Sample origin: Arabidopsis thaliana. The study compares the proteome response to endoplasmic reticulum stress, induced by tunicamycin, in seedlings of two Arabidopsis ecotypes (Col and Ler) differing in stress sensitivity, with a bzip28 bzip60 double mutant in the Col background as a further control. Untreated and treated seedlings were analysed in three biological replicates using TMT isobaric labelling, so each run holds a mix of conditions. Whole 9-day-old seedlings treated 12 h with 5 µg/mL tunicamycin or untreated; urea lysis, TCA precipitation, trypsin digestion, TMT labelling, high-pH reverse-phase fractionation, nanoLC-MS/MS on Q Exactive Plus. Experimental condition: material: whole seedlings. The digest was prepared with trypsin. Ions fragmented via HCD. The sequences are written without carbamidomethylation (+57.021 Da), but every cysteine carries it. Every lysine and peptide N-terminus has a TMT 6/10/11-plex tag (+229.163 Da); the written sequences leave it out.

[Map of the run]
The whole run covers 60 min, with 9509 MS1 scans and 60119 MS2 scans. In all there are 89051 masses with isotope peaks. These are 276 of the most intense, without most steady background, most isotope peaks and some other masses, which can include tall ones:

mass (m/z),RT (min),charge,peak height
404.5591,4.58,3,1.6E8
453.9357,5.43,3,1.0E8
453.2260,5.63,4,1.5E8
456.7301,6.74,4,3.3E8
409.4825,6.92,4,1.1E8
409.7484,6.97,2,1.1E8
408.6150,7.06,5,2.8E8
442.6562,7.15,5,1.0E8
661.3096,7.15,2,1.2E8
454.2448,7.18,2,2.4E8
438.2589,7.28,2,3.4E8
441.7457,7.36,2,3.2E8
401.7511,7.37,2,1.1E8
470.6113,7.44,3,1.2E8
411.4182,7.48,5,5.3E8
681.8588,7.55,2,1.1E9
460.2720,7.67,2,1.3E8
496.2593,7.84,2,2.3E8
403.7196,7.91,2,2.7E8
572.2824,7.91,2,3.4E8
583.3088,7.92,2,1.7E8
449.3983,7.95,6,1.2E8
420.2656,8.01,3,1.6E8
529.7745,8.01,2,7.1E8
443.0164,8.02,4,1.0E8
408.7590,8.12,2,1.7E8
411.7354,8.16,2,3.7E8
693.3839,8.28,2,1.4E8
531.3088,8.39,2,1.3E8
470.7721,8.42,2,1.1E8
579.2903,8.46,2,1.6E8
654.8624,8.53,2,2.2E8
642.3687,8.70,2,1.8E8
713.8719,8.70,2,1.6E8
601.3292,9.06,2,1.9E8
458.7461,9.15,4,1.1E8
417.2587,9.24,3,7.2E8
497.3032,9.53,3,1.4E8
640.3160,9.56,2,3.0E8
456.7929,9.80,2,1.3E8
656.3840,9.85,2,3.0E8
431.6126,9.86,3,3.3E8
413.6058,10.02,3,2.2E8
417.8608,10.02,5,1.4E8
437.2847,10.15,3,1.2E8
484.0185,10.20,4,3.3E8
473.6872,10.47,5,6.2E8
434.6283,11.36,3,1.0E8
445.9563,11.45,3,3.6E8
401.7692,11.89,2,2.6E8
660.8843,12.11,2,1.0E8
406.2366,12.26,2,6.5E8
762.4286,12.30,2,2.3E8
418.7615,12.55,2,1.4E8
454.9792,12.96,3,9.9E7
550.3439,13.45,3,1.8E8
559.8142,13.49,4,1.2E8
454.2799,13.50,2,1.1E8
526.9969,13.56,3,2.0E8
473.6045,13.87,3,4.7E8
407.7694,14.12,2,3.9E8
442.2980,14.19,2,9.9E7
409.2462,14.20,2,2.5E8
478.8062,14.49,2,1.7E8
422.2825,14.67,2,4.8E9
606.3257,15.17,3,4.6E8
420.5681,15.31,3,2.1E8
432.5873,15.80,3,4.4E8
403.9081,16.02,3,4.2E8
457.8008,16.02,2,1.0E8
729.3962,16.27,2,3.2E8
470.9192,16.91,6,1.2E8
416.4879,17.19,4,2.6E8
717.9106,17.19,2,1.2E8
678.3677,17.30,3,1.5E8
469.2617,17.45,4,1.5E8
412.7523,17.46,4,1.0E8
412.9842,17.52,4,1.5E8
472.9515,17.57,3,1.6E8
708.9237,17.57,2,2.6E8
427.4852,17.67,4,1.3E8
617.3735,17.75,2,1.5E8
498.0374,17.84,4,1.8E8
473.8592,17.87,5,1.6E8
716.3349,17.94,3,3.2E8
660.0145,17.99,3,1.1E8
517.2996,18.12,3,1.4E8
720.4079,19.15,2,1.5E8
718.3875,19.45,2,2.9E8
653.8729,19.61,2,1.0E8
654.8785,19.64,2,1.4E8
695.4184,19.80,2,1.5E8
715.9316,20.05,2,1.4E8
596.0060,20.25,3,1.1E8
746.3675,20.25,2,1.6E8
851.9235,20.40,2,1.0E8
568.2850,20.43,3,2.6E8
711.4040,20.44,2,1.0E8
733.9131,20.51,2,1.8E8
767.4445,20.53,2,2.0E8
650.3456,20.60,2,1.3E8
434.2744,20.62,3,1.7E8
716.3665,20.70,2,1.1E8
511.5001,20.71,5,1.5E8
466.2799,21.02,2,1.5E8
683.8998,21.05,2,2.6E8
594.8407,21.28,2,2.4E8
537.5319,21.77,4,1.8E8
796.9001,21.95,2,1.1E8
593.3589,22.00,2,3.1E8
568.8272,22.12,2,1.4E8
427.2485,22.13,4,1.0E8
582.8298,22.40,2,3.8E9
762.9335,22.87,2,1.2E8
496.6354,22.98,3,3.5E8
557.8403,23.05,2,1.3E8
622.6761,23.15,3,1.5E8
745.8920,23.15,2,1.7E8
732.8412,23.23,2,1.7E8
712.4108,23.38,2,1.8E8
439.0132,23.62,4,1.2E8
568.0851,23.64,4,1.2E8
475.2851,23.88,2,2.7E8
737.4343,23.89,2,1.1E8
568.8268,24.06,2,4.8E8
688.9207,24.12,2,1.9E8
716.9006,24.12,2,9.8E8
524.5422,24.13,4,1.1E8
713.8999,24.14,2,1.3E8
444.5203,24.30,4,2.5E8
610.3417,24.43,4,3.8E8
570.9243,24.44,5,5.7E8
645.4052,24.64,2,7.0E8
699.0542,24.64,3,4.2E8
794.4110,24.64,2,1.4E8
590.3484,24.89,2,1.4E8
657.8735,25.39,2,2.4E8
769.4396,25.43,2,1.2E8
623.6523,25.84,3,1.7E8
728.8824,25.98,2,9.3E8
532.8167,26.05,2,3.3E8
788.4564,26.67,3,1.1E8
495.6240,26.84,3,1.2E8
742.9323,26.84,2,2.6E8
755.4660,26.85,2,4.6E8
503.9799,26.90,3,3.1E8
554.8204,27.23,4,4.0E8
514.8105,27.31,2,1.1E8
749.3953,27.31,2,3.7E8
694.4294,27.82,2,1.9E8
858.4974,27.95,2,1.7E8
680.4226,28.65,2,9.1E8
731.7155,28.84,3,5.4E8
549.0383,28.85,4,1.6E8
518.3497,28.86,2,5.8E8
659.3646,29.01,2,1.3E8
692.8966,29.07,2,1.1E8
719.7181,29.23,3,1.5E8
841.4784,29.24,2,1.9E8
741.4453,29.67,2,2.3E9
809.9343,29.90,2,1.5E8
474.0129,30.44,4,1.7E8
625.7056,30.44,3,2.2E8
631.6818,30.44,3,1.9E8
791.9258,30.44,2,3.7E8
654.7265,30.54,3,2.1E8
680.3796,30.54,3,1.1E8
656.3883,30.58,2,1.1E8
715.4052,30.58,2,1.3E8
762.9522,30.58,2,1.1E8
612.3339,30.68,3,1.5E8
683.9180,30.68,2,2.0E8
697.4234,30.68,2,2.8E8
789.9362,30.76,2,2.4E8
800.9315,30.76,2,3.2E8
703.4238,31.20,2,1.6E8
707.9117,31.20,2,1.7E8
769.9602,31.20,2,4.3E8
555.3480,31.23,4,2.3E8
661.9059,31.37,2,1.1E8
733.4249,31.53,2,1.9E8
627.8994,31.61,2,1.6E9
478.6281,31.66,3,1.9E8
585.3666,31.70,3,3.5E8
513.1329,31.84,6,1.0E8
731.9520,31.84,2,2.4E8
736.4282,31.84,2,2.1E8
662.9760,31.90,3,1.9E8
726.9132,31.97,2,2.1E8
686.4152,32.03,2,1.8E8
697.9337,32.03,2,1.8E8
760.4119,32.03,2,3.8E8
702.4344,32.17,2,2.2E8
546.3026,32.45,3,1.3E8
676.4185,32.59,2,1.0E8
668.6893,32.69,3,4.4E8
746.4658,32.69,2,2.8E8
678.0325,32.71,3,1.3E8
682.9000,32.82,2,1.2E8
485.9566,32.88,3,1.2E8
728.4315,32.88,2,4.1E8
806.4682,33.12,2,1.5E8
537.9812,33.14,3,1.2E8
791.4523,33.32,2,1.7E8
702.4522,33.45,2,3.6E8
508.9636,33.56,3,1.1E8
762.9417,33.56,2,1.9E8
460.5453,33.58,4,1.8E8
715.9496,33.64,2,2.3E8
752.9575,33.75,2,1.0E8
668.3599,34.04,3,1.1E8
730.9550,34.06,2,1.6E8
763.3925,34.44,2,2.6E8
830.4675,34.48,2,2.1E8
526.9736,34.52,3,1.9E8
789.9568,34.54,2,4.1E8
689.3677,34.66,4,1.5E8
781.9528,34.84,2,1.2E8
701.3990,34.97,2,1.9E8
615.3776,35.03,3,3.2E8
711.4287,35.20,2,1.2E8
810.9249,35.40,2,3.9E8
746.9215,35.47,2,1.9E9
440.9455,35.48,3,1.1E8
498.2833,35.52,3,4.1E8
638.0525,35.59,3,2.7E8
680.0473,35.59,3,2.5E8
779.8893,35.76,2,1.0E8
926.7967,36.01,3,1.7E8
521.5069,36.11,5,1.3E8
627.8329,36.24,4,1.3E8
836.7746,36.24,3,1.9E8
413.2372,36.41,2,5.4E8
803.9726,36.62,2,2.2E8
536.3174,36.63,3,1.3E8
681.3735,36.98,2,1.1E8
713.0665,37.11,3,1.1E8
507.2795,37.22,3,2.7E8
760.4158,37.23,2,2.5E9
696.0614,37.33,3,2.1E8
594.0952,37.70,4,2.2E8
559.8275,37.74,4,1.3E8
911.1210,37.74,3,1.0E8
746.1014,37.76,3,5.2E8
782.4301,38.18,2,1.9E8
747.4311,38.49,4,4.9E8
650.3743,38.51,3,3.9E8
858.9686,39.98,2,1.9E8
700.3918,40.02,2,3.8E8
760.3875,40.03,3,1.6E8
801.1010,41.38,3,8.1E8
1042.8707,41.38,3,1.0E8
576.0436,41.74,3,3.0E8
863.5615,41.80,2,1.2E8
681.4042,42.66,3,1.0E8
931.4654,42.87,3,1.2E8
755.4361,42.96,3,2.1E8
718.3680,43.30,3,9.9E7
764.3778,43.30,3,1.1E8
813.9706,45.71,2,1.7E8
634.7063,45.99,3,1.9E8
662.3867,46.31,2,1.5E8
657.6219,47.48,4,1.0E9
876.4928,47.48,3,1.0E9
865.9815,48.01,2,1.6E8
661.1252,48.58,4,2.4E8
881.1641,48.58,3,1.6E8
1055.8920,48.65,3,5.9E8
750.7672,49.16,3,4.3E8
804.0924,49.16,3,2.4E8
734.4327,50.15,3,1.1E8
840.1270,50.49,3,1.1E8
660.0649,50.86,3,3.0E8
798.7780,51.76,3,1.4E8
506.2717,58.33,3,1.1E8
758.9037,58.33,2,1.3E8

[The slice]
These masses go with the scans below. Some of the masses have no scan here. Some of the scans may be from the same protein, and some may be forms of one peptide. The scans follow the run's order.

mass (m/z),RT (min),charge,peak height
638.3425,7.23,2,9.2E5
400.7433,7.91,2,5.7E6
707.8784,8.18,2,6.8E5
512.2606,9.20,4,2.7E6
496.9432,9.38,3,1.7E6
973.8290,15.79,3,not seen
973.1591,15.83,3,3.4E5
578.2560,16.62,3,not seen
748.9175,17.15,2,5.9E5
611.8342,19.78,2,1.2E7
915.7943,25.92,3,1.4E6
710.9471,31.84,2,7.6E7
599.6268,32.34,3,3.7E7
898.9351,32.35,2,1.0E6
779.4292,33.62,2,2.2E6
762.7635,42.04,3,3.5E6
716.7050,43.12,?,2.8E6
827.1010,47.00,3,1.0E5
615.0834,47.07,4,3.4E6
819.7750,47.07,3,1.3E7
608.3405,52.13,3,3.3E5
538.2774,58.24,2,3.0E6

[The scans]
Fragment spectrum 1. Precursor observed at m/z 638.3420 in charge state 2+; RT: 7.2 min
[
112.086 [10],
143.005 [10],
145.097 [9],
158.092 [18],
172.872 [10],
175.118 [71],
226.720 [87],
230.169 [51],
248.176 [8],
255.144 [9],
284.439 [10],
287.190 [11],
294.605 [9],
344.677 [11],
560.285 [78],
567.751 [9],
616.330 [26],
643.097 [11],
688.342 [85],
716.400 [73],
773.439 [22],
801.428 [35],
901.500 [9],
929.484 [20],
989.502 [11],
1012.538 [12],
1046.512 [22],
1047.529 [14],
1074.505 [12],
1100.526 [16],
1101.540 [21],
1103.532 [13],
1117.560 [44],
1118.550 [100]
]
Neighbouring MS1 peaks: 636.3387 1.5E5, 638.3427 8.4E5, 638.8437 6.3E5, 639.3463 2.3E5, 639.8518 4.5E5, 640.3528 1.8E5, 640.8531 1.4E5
Assignment: GGTDQLQTAR
Chance of being right: 90%
Other candidates: -
Source protein: Syntaxin-121 (SYP121, Q9ZSD4)
Peak labels: b5 = 688.342 | b4 = 560.285 | y6 = 716.400 | y1 = 175.118 | cleaved tag = 230.169 | b6 = 801.428 | a6 = 773.439 | b7 = 929.484 | y1-NH3 = 158.092 | y9 = 989.502 | b1 = 287.190 | immonium R-NH3 = 112.086 | a7 = 901.500

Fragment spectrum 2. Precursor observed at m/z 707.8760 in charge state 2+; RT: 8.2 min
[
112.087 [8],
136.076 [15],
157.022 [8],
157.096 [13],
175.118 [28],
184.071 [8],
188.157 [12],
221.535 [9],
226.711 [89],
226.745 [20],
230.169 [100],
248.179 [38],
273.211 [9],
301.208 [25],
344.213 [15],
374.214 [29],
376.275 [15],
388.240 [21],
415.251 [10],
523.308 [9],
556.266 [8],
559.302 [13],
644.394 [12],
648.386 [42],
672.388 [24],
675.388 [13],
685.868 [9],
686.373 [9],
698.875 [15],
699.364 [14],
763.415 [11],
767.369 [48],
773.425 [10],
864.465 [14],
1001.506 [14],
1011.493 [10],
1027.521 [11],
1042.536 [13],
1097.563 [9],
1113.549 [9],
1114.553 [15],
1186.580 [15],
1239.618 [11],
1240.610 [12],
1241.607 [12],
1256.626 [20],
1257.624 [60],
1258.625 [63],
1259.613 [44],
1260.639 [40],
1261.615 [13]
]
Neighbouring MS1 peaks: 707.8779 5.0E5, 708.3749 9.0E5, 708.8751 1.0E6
Assignment: ASYTDGNTK
Chance of being right: 90%
Other candidates: -
Source protein: Early nodulin-like protein 15 (ENODL15, Q9SZ51)
Peak labels: cleaved tag = 230.169 | b5 = 767.369 | y4 = 648.386 | b1 = 301.208 | b2 = 388.240 | y1 = 376.275 | parent-H2O++ = 698.875 | immonium Y = 136.076 | y8 = 1114.553 | y6 = 864.465 | parent-NH3++ = 699.364 | y5 = 763.415 | y7 = 1027.521 | a3 = 523.308 | a1 = 273.211
Likely co-fragmented peptide: NASGLTGPDAQR (2+), giving y1 = 175.118 | y3 = 374.214 | b2 = 415.251 | b4 = 559.302 | b5 = 672.388 | b6 = 773.425 | y10 = 1001.506 | b9 = 1042.536

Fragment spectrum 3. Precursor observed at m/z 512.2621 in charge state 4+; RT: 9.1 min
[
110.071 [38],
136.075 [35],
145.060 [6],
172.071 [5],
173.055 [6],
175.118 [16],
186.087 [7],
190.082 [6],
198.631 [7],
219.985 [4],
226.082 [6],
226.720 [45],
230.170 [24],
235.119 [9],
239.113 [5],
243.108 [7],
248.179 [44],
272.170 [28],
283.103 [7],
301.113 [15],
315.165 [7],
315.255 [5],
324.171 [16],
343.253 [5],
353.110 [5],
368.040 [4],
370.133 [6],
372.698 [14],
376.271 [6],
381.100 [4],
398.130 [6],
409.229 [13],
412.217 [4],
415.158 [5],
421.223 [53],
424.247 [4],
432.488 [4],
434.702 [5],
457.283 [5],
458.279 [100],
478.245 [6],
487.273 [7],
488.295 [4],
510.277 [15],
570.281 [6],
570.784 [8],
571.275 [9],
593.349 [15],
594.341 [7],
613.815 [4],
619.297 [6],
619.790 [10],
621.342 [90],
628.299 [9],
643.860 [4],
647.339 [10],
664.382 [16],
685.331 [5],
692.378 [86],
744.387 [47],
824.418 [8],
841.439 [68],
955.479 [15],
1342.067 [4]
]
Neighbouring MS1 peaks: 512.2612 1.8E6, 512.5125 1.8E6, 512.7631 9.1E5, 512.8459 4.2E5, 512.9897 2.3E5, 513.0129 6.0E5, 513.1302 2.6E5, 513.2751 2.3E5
Assignment: IDYAVDGQNPPHTHPR
Chance of being right: 99%
Other candidates: -
Source protein: Germin-like protein subfamily 1 member 10 (At5g38930, Q9FMA9)
Peak labels: b2 = 458.279 | b3 = 621.342 | b4 = 692.378 | y7 = 841.439 | y7++ = 421.223 | y6 = 744.387 | immonium H = 110.071 | immonium Y = 136.075 | y2 = 272.170 | cleaved tag = 230.170 | a4 = 664.382 | y1 = 175.118 | y5++ = 324.171 | int(DGQ) = 301.113 | a3 = 593.349 | y8 = 955.479 | y4 = 510.277 | y6++ = 372.698 | y3 = 409.229 | y5 = 647.339 | y11-NH3++ = 619.790 | int(PH) = 235.119 | y10++ 13C = 571.275 | y11++ = 628.299 | y7-NH3 = 824.418 | y10++ = 570.784 | y5-H2O++ = 315.165 | int(GQ) = 186.087 | int(QN) = 243.108 | int(DG) = 173.055 | int(DG-CO) = 145.060 | y11-H2O++ = 619.297 | int(PPHTH) = 570.281 | y8++ = 478.245 | a1 = 315.255 | int(HT) = 239.113 | int(DGQN) = 415.158 | b1 = 343.253 | y7-H2O++ = 412.217

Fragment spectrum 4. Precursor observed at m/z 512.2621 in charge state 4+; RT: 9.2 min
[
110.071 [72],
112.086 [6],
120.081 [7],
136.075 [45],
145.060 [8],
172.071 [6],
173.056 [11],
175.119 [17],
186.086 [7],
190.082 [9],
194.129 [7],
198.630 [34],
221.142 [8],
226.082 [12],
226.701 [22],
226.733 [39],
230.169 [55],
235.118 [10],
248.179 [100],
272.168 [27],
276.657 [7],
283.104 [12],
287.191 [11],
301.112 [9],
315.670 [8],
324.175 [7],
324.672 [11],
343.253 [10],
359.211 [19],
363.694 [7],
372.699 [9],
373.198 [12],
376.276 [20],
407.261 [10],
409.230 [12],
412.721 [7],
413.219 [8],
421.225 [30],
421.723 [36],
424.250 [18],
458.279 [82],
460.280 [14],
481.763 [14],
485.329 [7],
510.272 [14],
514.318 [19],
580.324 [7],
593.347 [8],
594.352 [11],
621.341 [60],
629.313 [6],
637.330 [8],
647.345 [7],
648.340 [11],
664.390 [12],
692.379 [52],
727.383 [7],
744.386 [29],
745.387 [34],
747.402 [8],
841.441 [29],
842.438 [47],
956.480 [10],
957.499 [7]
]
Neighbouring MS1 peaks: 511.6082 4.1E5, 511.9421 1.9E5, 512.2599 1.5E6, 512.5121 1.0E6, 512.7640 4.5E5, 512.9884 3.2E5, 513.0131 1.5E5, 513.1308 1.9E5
Same precursor as scan 3 and at about the same time. Shared peaks include scan 3's y3, y4, y5, y5++, y6, y6++, y7 and y7++.
Assignment: IDYAVDGQNPPHTHPR
Chance of being right: 99%
Other candidates: -
Source protein: Germin-like protein subfamily 1 member 10 (At5g38930, Q9FMA9)
Peak labels: b2 = 458.279 | immonium H = 110.071 | b3 = 621.341 | cleaved tag = 230.169 | b4 = 692.379 | immonium Y = 136.075 | y7++ = 421.225 | y7 = 841.441 | y6 = 744.386 | y2 = 272.168 | y1 = 175.119 | y4 = 510.272 | y3 = 409.230 | a4 = 664.390 | int(DG) = 173.056 | b1 = 343.253 | int(PH) = 235.118 | int(DGQ) = 301.112 | y6++ = 372.699 | int(DG-CO) = 145.060 | a3 = 593.347 | y6-H2O++ = 363.694 | y5 = 647.345 | int(GQ) = 186.086 | y5++ = 324.175 | immonium R-NH3 = 112.086

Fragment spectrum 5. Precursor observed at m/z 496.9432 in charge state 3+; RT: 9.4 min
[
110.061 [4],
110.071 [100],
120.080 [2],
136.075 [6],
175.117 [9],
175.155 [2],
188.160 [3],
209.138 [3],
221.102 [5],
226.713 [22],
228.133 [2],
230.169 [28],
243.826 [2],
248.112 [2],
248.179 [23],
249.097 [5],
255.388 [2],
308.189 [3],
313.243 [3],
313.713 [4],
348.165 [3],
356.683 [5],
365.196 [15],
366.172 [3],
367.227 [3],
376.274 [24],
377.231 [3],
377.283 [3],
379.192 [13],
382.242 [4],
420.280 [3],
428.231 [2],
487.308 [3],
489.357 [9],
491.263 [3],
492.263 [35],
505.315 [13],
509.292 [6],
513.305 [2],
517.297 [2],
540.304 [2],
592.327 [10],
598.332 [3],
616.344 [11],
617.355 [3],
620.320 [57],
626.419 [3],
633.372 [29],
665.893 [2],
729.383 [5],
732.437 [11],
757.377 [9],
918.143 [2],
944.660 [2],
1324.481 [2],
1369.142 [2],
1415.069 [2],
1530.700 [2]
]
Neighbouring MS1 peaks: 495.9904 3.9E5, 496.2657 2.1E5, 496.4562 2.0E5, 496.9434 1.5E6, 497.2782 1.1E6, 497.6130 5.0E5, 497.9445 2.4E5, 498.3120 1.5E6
Assignment: FDQHVQEK
Chance of being right: 99%
Other candidates: -
Source protein: Inositol 1,3,4-trisphosphate 5/6-kinase 4 (ITPK4, O80568)
Peak labels: immonium H = 110.071 | b3 = 620.320 | b2 = 492.263 | y3 = 633.372 | cleaved tag = 230.169 | y1 = 376.274 | int(QHV) = 365.196 | y2 = 505.315 | b4++ = 379.192 | y3-NH3 = 616.344 | y4 = 732.437 | a3 = 592.327 | b4 = 757.377 | a4 = 729.383 | y2-H2O = 487.308 | y1 13C = 377.283 | y3-H2O++ = 308.189 | b1 = 377.231 | y3-NH3 13C = 617.355 | parent-NH3+++ = 491.263 | int(VQ) = 228.133 | immonium F = 120.080

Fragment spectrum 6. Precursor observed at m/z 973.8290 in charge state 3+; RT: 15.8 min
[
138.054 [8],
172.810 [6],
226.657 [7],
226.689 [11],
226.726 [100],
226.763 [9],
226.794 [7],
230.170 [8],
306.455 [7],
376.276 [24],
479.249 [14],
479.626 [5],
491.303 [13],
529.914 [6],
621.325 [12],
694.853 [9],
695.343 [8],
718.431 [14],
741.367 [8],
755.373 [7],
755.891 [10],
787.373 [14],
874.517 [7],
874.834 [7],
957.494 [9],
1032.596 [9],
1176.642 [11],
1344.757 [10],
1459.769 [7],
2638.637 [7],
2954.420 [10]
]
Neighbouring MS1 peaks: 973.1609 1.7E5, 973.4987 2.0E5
Assignment: RDVAGGGDGVQM[+15.9949]ANPAGSTGGVNLDK as its M+2 isotope
Chance of being right: 90%
Other candidates: -
Source protein: Syntaxin-121 (SYP121, Q9ZSD4)
Peak labels: y1 = 376.276 | y4 = 718.431 | b8++ = 479.249 | b14++ = 787.373 | y2 = 491.303 | b11++ = 621.325 | y10 = 1176.642 | y12 = 1344.757 | y8 = 1032.596 | b12++ = 694.853 | b8 = 957.494 | b12++ 13C = 695.343 | cleaved tag = 230.170 | y6 = 874.517

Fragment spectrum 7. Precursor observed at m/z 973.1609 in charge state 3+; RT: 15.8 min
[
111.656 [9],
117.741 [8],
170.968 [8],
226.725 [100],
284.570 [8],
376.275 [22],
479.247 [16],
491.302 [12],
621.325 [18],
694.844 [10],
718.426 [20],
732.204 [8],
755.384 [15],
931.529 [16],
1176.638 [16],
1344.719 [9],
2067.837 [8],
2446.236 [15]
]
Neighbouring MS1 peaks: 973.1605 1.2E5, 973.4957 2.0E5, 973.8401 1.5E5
Assignment: RDVAGGGDGVQM[+15.9949]ANPAGSTGGVNLDK
Chance of being right: 90%
Other candidates: -
Source protein: Syntaxin-121 (SYP121, Q9ZSD4)
Peak labels: y1 = 376.275 | y4 = 718.426 | b11++ = 621.325 | b8++ = 479.247 | y10 = 1176.638 | y7 = 931.529 | y2 = 491.302 | b12++ = 694.844 | y12 = 1344.719

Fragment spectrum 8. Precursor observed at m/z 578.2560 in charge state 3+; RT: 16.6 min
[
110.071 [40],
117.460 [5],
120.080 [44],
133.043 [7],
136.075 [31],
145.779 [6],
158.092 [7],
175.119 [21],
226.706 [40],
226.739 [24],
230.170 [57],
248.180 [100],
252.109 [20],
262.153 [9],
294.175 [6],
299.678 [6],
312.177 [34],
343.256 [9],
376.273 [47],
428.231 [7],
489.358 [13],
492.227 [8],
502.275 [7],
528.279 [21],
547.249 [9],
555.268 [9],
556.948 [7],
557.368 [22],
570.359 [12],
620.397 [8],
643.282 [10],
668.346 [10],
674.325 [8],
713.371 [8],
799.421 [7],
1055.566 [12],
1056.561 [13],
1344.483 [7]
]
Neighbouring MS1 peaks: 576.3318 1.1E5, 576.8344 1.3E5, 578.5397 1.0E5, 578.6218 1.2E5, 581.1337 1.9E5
Assignment: no reliable match

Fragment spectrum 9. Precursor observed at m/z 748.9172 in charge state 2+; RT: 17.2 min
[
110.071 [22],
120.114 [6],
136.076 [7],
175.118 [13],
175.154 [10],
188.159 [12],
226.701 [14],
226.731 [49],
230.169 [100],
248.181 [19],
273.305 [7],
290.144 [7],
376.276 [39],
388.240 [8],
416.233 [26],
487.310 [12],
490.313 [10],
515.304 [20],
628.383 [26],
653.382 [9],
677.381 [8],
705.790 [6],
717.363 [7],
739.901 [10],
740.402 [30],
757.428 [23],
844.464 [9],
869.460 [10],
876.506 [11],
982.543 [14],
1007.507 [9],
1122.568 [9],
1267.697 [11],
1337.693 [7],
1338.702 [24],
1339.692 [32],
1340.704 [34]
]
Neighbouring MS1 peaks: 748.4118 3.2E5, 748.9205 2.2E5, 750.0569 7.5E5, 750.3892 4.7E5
Assignment: GEVLESYNK
Chance of being right: 99%
Other candidates: -
Source protein: methylated diphthine methylhydrolase (AXX17_At5g62560, A0A178UQ91)
Peak labels: cleaved tag = 230.169 | y1 = 376.276 | y4 = 740.402 | b4 = 628.383 | b2 = 416.233 | b5 = 757.428 | b3 = 515.304 | y6 = 982.543 | a3 = 487.310 | y2 = 490.313 | parent-H2O++ = 739.901 | y5 = 869.460 | y3 = 653.382 | b6 = 844.464 | b7 = 1007.507 | a2 = 388.240 | immonium Y = 136.076

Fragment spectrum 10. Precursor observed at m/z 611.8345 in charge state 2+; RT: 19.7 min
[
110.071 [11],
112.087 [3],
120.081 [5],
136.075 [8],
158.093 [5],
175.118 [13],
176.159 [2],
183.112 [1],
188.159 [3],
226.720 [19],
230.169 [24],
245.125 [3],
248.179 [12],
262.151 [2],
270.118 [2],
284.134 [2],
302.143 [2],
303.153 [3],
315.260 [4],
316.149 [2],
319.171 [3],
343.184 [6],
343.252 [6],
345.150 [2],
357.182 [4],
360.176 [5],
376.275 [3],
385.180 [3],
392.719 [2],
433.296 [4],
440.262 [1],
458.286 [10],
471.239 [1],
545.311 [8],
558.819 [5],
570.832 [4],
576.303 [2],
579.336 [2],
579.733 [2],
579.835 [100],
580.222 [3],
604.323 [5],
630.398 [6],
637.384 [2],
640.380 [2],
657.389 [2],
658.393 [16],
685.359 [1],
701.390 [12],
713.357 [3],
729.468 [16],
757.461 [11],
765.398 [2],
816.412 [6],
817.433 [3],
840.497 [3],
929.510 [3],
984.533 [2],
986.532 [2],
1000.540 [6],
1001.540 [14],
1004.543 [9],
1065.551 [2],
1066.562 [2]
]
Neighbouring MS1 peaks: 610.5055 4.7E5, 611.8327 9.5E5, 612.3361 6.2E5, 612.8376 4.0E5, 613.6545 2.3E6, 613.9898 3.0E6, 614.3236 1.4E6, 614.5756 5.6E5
Assignment: LDSIVM[+15.9949]GSR
Chance of being right: 99%
Other candidates: -
Source protein: hypothetical protein (AXX17_At3g48390, A0A384LEC5)
Peak labels: parent-CH4SO++ = 579.835 | cleaved tag = 230.169 | b4 = 658.393 | a5 = 729.468 | y1 = 175.118 | y7-CH4SO = 701.390 | b5 = 757.461 | b2 = 458.286 | b3 = 545.311 | y8-CH4SO = 816.412 | b1 = 343.252 | a4 = 630.398 | y1-NH3 = 158.093 | a1 = 315.260 | y3 = 319.171 | y2-NH3 = 245.125 | immonium R-NH3 = 112.087 | b6-CH4SO = 840.497 | y3-NH3 = 302.143 | y2 = 262.151 | y7 = 765.398 | b4-H2O = 640.380 | int(DSI) = 316.149 | b2-H2O = 440.262

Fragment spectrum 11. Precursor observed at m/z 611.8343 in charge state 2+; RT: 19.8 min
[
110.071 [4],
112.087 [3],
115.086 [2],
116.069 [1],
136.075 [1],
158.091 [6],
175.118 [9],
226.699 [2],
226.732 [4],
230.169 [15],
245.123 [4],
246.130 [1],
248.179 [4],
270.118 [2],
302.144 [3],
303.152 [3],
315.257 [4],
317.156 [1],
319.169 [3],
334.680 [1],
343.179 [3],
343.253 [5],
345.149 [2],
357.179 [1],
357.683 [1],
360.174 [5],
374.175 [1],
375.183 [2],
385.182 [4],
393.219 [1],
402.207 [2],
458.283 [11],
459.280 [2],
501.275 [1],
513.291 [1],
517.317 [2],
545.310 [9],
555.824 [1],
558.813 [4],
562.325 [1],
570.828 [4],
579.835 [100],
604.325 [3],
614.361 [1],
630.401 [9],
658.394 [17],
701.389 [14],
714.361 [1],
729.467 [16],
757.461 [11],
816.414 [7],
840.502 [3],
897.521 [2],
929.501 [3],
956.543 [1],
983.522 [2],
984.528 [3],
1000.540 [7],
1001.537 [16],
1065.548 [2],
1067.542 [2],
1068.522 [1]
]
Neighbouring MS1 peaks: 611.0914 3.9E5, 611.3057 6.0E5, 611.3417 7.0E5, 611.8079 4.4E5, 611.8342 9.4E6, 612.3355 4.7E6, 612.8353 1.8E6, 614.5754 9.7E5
Same precursor as scan 10 and at about the same time. Recurring here: that scan's b1, b2, b3, b4, b5, y1 and y3.
Assignment: LDSIVM[+15.9949]GSR
Chance of being right: 99%
Other candidates: -
Source protein: hypothetical protein (AXX17_At3g48390, A0A384LEC5)
Peak labels: parent-CH4SO++ = 579.835 | b4 = 658.394 | a5 = 729.467 | cleaved tag = 230.169 | y7-CH4SO = 701.389 | b2 = 458.283 | b5 = 757.461 | y1 = 175.118 | b3 = 545.310 | a4 = 630.401 | y8-CH4SO = 816.414 | y1-NH3 = 158.091 | b1 = 343.253 | y2-NH3 = 245.123 | a1 = 315.257 | b6-CH4SO = 840.502 | y3 = 319.169 | y3-NH3 = 302.144 | immonium R-NH3 = 112.087 | b7-CH4SO = 897.521 | a3 = 517.317 | b2 13C = 459.280 | y4-CH4SO = 402.207 | y5-CH4SO = 501.275 | y6-CH4SO = 614.361 | y2-NH3 13C = 246.130

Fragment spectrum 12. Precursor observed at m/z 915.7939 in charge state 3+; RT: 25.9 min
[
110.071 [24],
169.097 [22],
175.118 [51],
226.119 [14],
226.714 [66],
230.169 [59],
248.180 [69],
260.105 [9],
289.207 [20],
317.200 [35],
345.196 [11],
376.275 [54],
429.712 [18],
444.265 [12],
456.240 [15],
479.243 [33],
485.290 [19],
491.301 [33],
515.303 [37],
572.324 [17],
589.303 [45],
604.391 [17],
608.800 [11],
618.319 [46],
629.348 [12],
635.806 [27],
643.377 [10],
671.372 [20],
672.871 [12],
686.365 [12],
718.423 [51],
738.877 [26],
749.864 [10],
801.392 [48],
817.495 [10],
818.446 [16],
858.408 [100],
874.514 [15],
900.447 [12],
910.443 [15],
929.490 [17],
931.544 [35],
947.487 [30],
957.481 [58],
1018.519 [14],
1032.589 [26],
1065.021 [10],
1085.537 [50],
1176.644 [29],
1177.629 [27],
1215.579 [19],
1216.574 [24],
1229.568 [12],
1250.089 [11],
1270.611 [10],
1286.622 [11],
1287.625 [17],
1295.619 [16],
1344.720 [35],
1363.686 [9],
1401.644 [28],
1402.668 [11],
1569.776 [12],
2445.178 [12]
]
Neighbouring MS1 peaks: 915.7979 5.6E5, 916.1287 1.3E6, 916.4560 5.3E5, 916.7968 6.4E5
Against scan 7, this peptide measures about 172.10 Da lighter. Recurring here: scan 7's y1, y2, y4, y7, y10 and y12.
Assignment: DVAGGGDGVQMANPAGSTGGVNLDK
Chance of being right: 99%
Other candidates: -
Source protein: Syntaxin-121 (SYP121, Q9ZSD4)
Peak labels: b8 = 858.408 | cleaved tag = 230.169 | b9 = 957.481 | y1 = 376.275 | y4 = 718.423 | b10 = 1085.537 | b7 = 801.392 | b3 = 515.303 | a1 = 317.200 | y12 = 1344.720 | y7 = 931.544 | y2 = 491.301 | y10 = 1176.644 | b13 = 1401.644 | y10 13C = 1177.629 | y8 = 1032.589 | b11 = 1216.574 | int(PA) = 169.097 | y3 = 604.391 | a9 = 929.490 | b12 = 1287.625 | b4 = 572.324 | y6 = 874.514 | int(PAG) = 226.119 | y12++ = 672.871 | b5 = 629.348 | b15 = 1569.776 | b6 = 686.365 | b2 = 444.265 | b1 = 345.196 | b13 13C = 1402.668 | b12-NH3 = 1270.611 | y5 = 817.495 | int(QM) = 260.105

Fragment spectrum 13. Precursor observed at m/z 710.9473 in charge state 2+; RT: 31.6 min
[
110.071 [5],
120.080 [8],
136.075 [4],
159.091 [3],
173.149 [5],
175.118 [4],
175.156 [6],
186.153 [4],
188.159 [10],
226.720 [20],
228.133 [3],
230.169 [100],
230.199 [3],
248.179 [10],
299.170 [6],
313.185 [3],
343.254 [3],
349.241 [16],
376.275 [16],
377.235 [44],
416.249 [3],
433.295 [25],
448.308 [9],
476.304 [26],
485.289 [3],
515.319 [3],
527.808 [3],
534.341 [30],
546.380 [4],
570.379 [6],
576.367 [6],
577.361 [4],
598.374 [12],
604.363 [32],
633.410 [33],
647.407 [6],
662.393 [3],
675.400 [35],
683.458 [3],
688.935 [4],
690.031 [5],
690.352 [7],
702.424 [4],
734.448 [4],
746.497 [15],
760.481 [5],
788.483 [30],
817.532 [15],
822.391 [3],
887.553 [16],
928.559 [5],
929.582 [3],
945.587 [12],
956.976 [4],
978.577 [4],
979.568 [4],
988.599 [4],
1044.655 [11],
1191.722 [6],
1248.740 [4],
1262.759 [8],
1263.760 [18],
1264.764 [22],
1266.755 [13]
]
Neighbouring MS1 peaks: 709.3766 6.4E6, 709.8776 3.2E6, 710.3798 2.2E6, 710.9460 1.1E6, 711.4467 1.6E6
Assignment: FVQAIVTGK
Chance of being right: 99%
Other candidates: -
Source protein: Chlorophyll a-b binding protein 2, chloroplastic (LHCB1.1, P0CJ48) (or a close relative)
Peak labels: cleaved tag = 230.169 | b1 = 377.235 | b4 = 675.400 | y4 = 633.410 | b3 = 604.363 | y3 = 534.341 | b5 = 788.483 | b2 = 476.304 | y2 = 433.295 | a1 = 349.241 | y1 = 376.275 | b6 = 887.553 | y6 = 817.532 | y5 = 746.497 | y7 = 945.587 | y8 = 1044.655 | a2 = 448.308 | immonium F = 120.080 | a4 = 647.407 | a3 = 576.367 | int(VQA) = 299.170 | a5 = 760.481 | y7-NH3 = 928.559 | b7 = 988.599 | a3 13C = 577.361 | int(QAI) = 313.185 | int(VQ) = 228.133

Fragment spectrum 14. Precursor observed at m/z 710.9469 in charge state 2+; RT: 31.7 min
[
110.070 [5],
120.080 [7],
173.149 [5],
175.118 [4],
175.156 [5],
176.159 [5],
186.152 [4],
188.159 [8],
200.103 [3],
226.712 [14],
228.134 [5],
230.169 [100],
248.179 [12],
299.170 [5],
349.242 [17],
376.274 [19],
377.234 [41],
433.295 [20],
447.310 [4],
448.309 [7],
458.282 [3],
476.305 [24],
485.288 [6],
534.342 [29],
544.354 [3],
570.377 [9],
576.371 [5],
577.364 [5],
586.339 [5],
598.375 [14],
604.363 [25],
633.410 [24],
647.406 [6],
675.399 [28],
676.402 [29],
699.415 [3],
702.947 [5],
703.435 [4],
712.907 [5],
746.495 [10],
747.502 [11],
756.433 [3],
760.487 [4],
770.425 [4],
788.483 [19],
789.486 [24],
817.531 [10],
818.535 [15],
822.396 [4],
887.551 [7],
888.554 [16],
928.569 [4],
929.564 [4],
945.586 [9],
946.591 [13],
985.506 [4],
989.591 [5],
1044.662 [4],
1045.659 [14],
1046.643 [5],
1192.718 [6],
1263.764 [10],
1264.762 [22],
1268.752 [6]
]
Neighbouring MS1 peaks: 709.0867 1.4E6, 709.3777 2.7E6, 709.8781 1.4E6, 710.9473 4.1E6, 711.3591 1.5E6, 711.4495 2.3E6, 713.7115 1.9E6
Same precursor as scan 13 and at about the same time. The peaks in common include that scan's y1, y2, y3, y4, y5, y6, y7 and y8.
Assignment: FVQAIVTGK
Chance of being right: 99%
Other candidates: -
Source protein: Chlorophyll a-b binding protein 2, chloroplastic (LHCB1.1, P0CJ48) (or a close relative)
Peak labels: cleaved tag = 230.169 | b1 = 377.234 | y3 = 534.342 | b4 = 675.399 | b3 = 604.363 | y4 = 633.410 | b2 = 476.305 | y2 = 433.295 | b5 = 788.483 | y1 = 376.274 | a1 = 349.242 | y5 = 746.495 | y6 = 817.531 | y7 = 945.586 | a2 = 448.309 | b6 = 887.551 | immonium F = 120.080 | a4 = 647.406 | int(VQA) = 299.170 | a3 = 576.371 | int(VQ) = 228.134 | a5 = 760.487 | y7-NH3 13C = 929.564 | y8 = 1044.662 | y7-NH3 = 928.569 | int(QA) = 200.103

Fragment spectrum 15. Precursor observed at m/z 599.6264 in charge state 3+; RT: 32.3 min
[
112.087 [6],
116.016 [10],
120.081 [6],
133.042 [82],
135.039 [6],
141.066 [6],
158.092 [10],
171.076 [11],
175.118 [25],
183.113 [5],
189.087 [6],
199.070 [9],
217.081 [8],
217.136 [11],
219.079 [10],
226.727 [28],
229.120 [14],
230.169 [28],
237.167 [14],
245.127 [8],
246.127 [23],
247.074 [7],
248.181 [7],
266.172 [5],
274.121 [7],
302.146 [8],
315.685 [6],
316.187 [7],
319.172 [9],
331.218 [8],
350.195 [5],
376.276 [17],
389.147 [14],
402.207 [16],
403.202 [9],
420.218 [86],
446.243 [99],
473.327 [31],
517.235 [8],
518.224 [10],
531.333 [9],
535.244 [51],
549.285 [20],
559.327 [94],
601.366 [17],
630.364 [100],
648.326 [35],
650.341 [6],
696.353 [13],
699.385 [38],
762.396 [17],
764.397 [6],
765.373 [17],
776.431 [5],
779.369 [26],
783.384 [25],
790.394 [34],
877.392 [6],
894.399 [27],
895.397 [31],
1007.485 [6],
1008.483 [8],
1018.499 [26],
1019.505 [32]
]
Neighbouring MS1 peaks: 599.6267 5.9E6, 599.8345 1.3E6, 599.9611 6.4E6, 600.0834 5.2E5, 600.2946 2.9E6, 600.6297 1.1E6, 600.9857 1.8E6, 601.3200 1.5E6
Assignment: TDIACLDMLDTGSR
Chance of being right: 99%
Other candidates: -
Source protein: hypothetical protein (AXX17_At3g48390, A0A384LEC5)
Peak labels: b4 = 630.364 | b2 = 446.243 | b3 = 559.327 | y4 = 420.218 | immonium C(cam) = 133.042 | y5 = 535.244 | y6 = 648.326 | b5 = 790.394 | b7 13C = 1019.505 | y8 13C = 895.397 | cleaved tag = 230.169 | y8 = 894.399 | y7 = 779.369 | b7 = 1018.499 | y1 = 175.118 | int(CL-CO) = 246.127 | a5 = 762.396 | y4-H2O = 402.207 | int(DI) = 229.120 | int(CLD) = 389.147 | int(DM-CO) = 219.079 | y5-NH3 = 518.224 | y1-NH3 = 158.092 | int(DT-H2O) = 199.070 | a3 = 531.333 | y3 = 319.172 | y2-NH3 = 245.127 | y3-NH3 = 302.146 | int(DT) = 217.081 | b1 = 331.218 | y5-H2O = 517.235 | int(DM) = 247.074 | int(CL) = 274.121 | int(DT-CO) = 189.087 | immonium R-NH3 = 112.087 | y9 = 1007.485

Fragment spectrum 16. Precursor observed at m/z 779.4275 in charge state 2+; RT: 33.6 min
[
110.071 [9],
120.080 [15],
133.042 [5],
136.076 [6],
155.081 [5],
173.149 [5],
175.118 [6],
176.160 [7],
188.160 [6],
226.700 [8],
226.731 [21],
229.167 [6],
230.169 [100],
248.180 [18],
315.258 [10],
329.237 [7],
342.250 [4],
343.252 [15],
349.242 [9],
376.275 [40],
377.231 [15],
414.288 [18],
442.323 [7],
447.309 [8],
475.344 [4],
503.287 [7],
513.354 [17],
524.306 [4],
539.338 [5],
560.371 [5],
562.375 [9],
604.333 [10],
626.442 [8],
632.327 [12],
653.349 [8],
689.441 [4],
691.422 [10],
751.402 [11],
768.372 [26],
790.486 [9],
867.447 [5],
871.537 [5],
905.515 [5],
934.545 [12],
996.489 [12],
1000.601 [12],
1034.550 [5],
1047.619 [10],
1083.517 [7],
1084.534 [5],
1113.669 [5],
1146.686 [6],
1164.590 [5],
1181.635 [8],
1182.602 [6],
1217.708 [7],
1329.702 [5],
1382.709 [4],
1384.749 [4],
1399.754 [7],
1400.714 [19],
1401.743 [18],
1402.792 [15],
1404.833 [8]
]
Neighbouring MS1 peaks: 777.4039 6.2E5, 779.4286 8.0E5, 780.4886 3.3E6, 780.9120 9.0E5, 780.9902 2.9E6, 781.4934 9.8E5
Assignment: FFEDVESVK
Chance of being right: 99%
Other candidates: -
Source protein: Syntaxin-121 (SYP121, Q9ZSD4)
Peak labels: cleaved tag = 230.169 | y1 = 376.275 | b4 = 768.372 | immonium F = 120.080 | b6 = 996.489 | y4 = 691.422 | a1 = 349.242 | y3 = 562.375 | y5 = 790.486 | y8 = 1181.635 | b3 = 653.349 | b7 = 1083.517 | b8 = 1182.602 | y7 = 1034.550 | b5 = 867.447 | b7 13C = 1084.534 | y6 = 905.515 | b8-H2O = 1164.590 | y2 = 475.344 | b2 = 524.306

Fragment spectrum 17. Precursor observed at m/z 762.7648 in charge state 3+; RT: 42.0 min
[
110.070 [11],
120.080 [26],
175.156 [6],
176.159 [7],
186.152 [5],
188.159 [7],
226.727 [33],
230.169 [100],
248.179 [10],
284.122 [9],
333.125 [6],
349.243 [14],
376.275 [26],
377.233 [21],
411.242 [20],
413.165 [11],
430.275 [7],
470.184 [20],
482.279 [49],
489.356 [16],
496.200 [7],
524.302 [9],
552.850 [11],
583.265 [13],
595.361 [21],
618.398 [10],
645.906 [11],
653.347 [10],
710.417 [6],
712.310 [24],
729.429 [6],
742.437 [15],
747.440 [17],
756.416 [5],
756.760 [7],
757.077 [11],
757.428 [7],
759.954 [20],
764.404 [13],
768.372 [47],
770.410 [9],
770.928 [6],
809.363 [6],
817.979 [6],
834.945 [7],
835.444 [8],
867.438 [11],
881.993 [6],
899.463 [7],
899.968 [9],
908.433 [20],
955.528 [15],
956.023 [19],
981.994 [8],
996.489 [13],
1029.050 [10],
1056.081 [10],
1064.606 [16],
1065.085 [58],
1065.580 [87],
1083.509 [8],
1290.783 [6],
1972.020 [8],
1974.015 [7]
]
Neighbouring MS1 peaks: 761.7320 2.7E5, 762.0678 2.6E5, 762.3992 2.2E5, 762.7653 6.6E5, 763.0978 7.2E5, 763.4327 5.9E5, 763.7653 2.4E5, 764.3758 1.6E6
Against scan 16, this peptide measures about 728.43 Da heavier. Recurring here: that scan's b2, b3, b4, b5, b6, b7 and y1. Moved by the same mass: that scan's y3 to 1290.783 (y7 here).
Assignment: FFEDVESVKEELK
Chance of being right: 99%
Other candidates: -
Source protein: Syntaxin-121 (SYP121, Q9ZSD4)
Peak labels: cleaved tag = 230.169 | b4 = 768.372 | immonium F = 120.080 | y1 = 376.275 | b1 = 377.233 | y9++ = 759.954 | b12++ = 956.023 | y4 = 747.440 | y2 = 489.356 | y12++ = 955.528 | a1 = 349.243 | b6 = 996.489 | y7++ = 645.906 | parent-NH3+++ = 757.077 | y5++ = 552.850 | b5 = 867.438 | y3 = 618.398 | b3 = 653.347 | b2 = 524.302 | b11++ 13C = 899.968 | b9++ = 770.410 | b10++ 13C = 835.444 | b7 = 1083.509 | b10++ = 834.945 | b11++ = 899.463 | parent-H2O+++ = 756.760 | y4-H2O = 729.429 | y8++ = 710.417 | y11++ = 881.993 | y7 = 1290.783

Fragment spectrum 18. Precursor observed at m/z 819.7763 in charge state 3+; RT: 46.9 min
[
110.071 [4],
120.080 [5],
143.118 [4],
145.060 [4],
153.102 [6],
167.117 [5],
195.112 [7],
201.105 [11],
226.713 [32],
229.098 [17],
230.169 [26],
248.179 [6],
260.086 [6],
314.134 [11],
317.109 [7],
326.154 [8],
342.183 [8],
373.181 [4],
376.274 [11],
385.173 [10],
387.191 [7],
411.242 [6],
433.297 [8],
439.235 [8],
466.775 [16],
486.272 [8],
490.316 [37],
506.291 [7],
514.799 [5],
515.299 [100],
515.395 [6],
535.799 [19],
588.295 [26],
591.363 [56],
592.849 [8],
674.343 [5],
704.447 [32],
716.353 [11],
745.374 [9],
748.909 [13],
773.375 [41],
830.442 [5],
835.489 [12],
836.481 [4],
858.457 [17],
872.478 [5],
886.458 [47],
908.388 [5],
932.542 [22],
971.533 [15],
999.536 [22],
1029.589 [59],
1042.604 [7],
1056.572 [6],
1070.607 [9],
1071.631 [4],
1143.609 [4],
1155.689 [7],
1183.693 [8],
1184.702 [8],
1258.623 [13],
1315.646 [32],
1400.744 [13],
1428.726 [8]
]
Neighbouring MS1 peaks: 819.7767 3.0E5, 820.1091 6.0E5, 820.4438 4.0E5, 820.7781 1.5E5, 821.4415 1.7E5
Assignment: GWDQGILGSDGIPPMLTGGK
Chance of being right: 99%
Other candidates: -
Source protein: Peptidyl-prolyl cis-trans isomerase FKBP13, chloroplastic (FKBP13, Q9SCY2)
Peak labels: y8++ = 515.299 | y8 = 1029.589 | y4 = 591.363 | b6 = 886.458 | b5 = 773.375 | y3 = 490.316 | b11 = 1315.646 | y5 = 704.447 | cleaved tag = 230.169 | b3 = 588.295 | b7 = 999.536 | y7 = 932.542 | int(PM) = 229.098 | a6 = 858.457 | y7++ = 466.775 | b10 = 1258.623 | a12 = 1400.744 | y6 = 835.489 | y1 = 376.274 | b4 = 716.353 | int(PM-CO) = 201.105 | a5 = 745.374 | b12 = 1428.726 | int(IPPM) = 439.235 | int(PPM) = 326.154 | y2 = 433.297 | int(PML) = 342.183 | int(GSDG) = 317.109 | int(PP) = 195.112 | y8-H2O++ = 506.291 | int(GSD) = 260.086 | b8 = 1056.572 | int(PP-CO) = 167.117 | int(GS) = 145.060 | y6 13C = 836.481

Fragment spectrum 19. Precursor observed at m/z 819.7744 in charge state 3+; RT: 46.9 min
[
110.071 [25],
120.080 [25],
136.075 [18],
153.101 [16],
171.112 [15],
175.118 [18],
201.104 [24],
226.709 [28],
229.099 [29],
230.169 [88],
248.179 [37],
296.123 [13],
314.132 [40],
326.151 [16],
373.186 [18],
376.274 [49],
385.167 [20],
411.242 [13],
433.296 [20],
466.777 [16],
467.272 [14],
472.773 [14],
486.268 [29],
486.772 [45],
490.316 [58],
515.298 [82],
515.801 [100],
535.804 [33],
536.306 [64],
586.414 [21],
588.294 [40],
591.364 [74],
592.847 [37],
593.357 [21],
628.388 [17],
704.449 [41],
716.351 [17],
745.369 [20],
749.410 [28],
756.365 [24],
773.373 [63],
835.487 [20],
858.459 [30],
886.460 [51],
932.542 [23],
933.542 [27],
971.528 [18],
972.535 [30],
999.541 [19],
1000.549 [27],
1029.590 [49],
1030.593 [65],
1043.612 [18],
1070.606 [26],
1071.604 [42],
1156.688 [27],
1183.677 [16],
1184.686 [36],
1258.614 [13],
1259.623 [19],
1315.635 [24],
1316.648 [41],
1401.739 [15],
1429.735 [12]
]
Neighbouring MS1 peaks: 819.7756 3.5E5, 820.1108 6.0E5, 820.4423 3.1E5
The same precursor as scan 18 and at about the same time. Shared peaks include scan 18's y3, y4, y5, y6, y7, y7++, y8 and y8++.
Assignment: GWDQGILGSDGIPPMLTGGK
Chance of being right: 99%
Other candidates: -
Source protein: Peptidyl-prolyl cis-trans isomerase FKBP13, chloroplastic (FKBP13, Q9SCY2)
Peak labels: y8++ 13C = 515.801 | cleaved tag = 230.169 | y8++ = 515.298 | y4 = 591.364 | b5 = 773.373 | y3 = 490.316 | b6 = 886.460 | y1 = 376.274 | y8 = 1029.590 | y5 = 704.449 | b3 = 588.294 | a6 = 858.459 | y7 13C = 933.542 | b11 = 1315.635 | y7 = 932.542 | a5 = 745.369 | y2 = 433.296 | y6 = 835.487 | b7 = 999.541 | b10 13C = 1259.623 | b4 = 716.351 | int(PPM) = 326.151 | y7++ = 466.777 | y12 = 1401.739 | y7++ 13C = 467.272 | b10 = 1258.614

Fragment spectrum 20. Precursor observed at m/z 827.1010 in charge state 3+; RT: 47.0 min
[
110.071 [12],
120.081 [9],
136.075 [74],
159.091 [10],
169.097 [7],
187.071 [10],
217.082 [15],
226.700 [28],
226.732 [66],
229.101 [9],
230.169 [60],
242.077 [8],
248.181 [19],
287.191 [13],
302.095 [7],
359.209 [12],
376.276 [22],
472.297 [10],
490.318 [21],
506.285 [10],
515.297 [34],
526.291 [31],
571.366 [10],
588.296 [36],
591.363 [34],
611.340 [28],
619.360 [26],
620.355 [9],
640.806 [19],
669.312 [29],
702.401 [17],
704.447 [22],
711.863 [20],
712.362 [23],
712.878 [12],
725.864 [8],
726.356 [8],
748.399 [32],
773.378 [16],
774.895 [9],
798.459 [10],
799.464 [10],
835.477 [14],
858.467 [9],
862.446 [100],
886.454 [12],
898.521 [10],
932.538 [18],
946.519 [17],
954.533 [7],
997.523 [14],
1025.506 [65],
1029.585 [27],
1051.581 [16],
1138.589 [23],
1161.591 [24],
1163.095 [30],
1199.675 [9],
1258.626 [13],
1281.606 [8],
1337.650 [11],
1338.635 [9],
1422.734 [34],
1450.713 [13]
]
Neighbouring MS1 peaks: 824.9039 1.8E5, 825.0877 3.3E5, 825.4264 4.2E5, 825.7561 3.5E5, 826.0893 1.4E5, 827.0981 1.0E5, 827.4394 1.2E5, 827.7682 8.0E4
Relative to scan 18, this peptide measures about 21.97 Da heavier. Recurring here: that scan's y1, y3, y4, y5, y6, y7, y8 and y8++. Moved by the same mass: that scan's b11 to 1337.650, b12 to 1450.713.
Assignment: GWDQGILGSDGIPPMLTGGK + a sodium ion in place of a proton (+21.982 Da) (site open)
Chance of being right: 90%
Other candidates: -
Source protein: Peptidyl-prolyl cis-trans isomerase FKBP13, chloroplastic (FKBP13, Q9SCY2)
Peak labels: cleaved tag = 230.169 | b3 = 588.296 | y8++ = 515.297 | y4 = 591.363 | y8 = 1029.585 | y12++ = 712.362 | y1 = 376.276 | y5 = 704.447 | y3 = 490.318 | y7 = 932.538 | y17++ = 946.519 | b5 = 773.378 | y6 = 835.477 | b1 = 287.191 | b12 = 1450.713 | b6 = 886.454 | b11 = 1337.650 | immonium W = 159.091 | y8-H2O++ = 506.285 | b11 13C = 1338.635 | a6 = 858.467 | y10 = 1199.675

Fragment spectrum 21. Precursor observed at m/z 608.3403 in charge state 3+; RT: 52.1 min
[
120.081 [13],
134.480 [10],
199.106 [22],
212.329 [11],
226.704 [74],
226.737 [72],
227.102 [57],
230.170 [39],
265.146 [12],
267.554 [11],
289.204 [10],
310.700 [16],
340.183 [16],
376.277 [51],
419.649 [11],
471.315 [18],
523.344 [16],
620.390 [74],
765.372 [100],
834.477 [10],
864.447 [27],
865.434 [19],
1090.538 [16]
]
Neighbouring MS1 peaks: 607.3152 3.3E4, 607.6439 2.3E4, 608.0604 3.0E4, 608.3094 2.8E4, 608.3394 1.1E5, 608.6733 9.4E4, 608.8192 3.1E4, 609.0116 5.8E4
Assignment: SWFDVPELPFK
Chance of being right: 95%
Other candidates: -
Source protein: Carboxylesterase SOBER1 (SOBER1, Q84WK4)
Peak labels: b4 = 765.372 | y3 = 620.390 | int(PE) = 227.102 | y1 = 376.277 | cleaved tag = 230.170 | b5 = 864.447 | int(PE-CO) = 199.106 | b7 = 1090.538 | int(PEL) = 340.183 | y2 = 523.344 | y3++ = 310.700 | immonium F = 120.081 | a1 = 289.204

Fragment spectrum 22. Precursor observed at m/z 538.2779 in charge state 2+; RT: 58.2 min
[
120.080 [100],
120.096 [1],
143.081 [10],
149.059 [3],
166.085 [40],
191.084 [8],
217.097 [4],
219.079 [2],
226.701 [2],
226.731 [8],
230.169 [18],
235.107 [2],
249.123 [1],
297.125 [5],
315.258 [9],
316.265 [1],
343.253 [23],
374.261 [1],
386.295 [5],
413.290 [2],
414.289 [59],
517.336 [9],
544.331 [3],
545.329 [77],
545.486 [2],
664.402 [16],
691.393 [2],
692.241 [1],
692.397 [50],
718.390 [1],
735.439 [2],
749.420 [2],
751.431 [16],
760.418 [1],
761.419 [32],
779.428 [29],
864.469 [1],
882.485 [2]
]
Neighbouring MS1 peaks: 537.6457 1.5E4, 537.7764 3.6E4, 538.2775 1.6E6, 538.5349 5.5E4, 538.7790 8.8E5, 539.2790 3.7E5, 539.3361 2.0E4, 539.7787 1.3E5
Assignment: LAMFSMF
Chance of being right: 99%
Other candidates: -
Source protein: Chlorophyll a-b binding protein 2, chloroplastic (LHCB1.1, P0CJ48) (or a close relative)
Peak labels: immonium F = 120.080 | b3 = 545.329 | b2 = 414.289 | b4 = 692.397 | y1 = 166.085 | b5-H2O = 761.419 | b5 = 779.428 | b1 = 343.253 | cleaved tag = 230.169 | a5 = 751.431 | a4 = 664.402 | a3 = 517.336 | a1 = 315.258 | int(SM-CO) = 191.084 | y2 = 297.125 | a2 = 386.295 | int(FS-H2O) = 217.097 | int(SM) = 219.079 | int(FS) = 235.107 | a1 13C = 316.265

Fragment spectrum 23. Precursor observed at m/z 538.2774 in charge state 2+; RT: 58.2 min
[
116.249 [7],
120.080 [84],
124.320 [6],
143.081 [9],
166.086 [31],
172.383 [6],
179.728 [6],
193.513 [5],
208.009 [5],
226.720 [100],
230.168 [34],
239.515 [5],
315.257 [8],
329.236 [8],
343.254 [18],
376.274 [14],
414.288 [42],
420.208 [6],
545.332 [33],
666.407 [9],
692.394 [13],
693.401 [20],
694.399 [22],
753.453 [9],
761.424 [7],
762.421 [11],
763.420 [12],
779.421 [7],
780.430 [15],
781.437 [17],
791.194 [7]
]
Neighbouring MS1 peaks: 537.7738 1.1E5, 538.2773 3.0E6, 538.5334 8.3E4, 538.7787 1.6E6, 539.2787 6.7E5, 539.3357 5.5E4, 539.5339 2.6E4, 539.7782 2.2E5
Same precursor as scan 22 and at about the same time. The peaks in common include scan 22's b1, b2, b3, b4, b5 and y1.
Assignment: LAMFSMF
Chance of being right: 99%
Other candidates: -
Source protein: Chlorophyll a-b binding protein 2, chloroplastic (LHCB1.1, P0CJ48) (or a close relative)
Peak labels: immonium F = 120.080 | b2 = 414.288 | cleaved tag = 230.168 | b3 = 545.332 | y1 = 166.086 | b1 = 343.254 | b4 = 692.394 | a1 = 315.257 | b5-H2O = 761.424 | b5 = 779.421

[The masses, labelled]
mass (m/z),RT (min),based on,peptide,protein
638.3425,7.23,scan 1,GGTDQLQTAR,SYP121
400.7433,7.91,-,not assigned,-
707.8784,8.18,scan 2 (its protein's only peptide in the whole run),ASYTDGNTK,ENODL15 (rests on one peptide)
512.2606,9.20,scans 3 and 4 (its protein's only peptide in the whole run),IDYAVDGQNPPHTHPR,At5g38930 (rests on one peptide)
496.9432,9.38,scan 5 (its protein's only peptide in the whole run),FDQHVQEK,ITPK4 (rests on one peptide)
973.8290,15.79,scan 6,RDVAGGGDGVQM[+15.9949]ANPAGSTGGVNLDK as its M+2 isotope,SYP121
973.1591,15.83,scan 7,RDVAGGGDGVQM[+15.9949]ANPAGSTGGVNLDK,SYP121
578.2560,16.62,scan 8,not assigned,-
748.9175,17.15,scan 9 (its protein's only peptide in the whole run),GEVLESYNK,methylated diphthine methylhydrolase (A0A178UQ91) (rests on one peptide)
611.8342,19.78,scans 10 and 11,LDSIVM[+15.9949]GSR,hypothetical protein (A0A384LEC5)
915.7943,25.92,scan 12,DVAGGGDGVQMANPAGSTGGVNLDK,SYP121
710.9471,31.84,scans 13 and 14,FVQAIVTGK,LHCB1.1 (or a close relative)
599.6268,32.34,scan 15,TDIACLDMLDTGSR,hypothetical protein (A0A384LEC5)
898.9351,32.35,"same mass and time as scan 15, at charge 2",TDIACLDMLDTGSR,hypothetical protein (A0A384LEC5)
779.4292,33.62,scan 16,FFEDVESVK,SYP121
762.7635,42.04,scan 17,FFEDVESVKEELK,SYP121
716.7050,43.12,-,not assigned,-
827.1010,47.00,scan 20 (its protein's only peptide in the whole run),"GWDQGILGSDGIPPMLTGGK, carrying a sodium ion in place of a proton (+21.982 Da) at an undetermined site",FKBP13 (rests on one peptide)
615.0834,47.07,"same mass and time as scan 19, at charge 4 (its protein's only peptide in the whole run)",GWDQGILGSDGIPPMLTGGK,FKBP13 (rests on one peptide)
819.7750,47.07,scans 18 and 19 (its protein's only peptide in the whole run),GWDQGILGSDGIPPMLTGGK,FKBP13 (rests on one peptide)
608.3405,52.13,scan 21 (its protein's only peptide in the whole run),SWFDVPELPFK,SOBER1 (rests on one peptide)
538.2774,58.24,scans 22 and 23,LAMFSMF,LHCB1.1 (or a close relative)

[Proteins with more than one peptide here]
- Scans 1, 6, 7, 12, 16 and 17: 5 peptides of Syntaxin-121 (SYP121, Q9ZSD4). These scans cover residues 21-59 and 268-277 of its 346 residues.
- Scans 10, 11 and 15: 2 peptides of hypothetical protein (AXX17_At3g48390, A0A384LEC5). These scans cover residues 79-92 and 120-128 of its 160 residues.
- Scans 13, 14, 22 and 23: 2 peptides of Chlorophyll a-b binding protein 2, chloroplastic (LHCB1.1, P0CJ48). These scans cover residues 221-227 and 230-238 of its 267 residues. Each could also come from a close relative.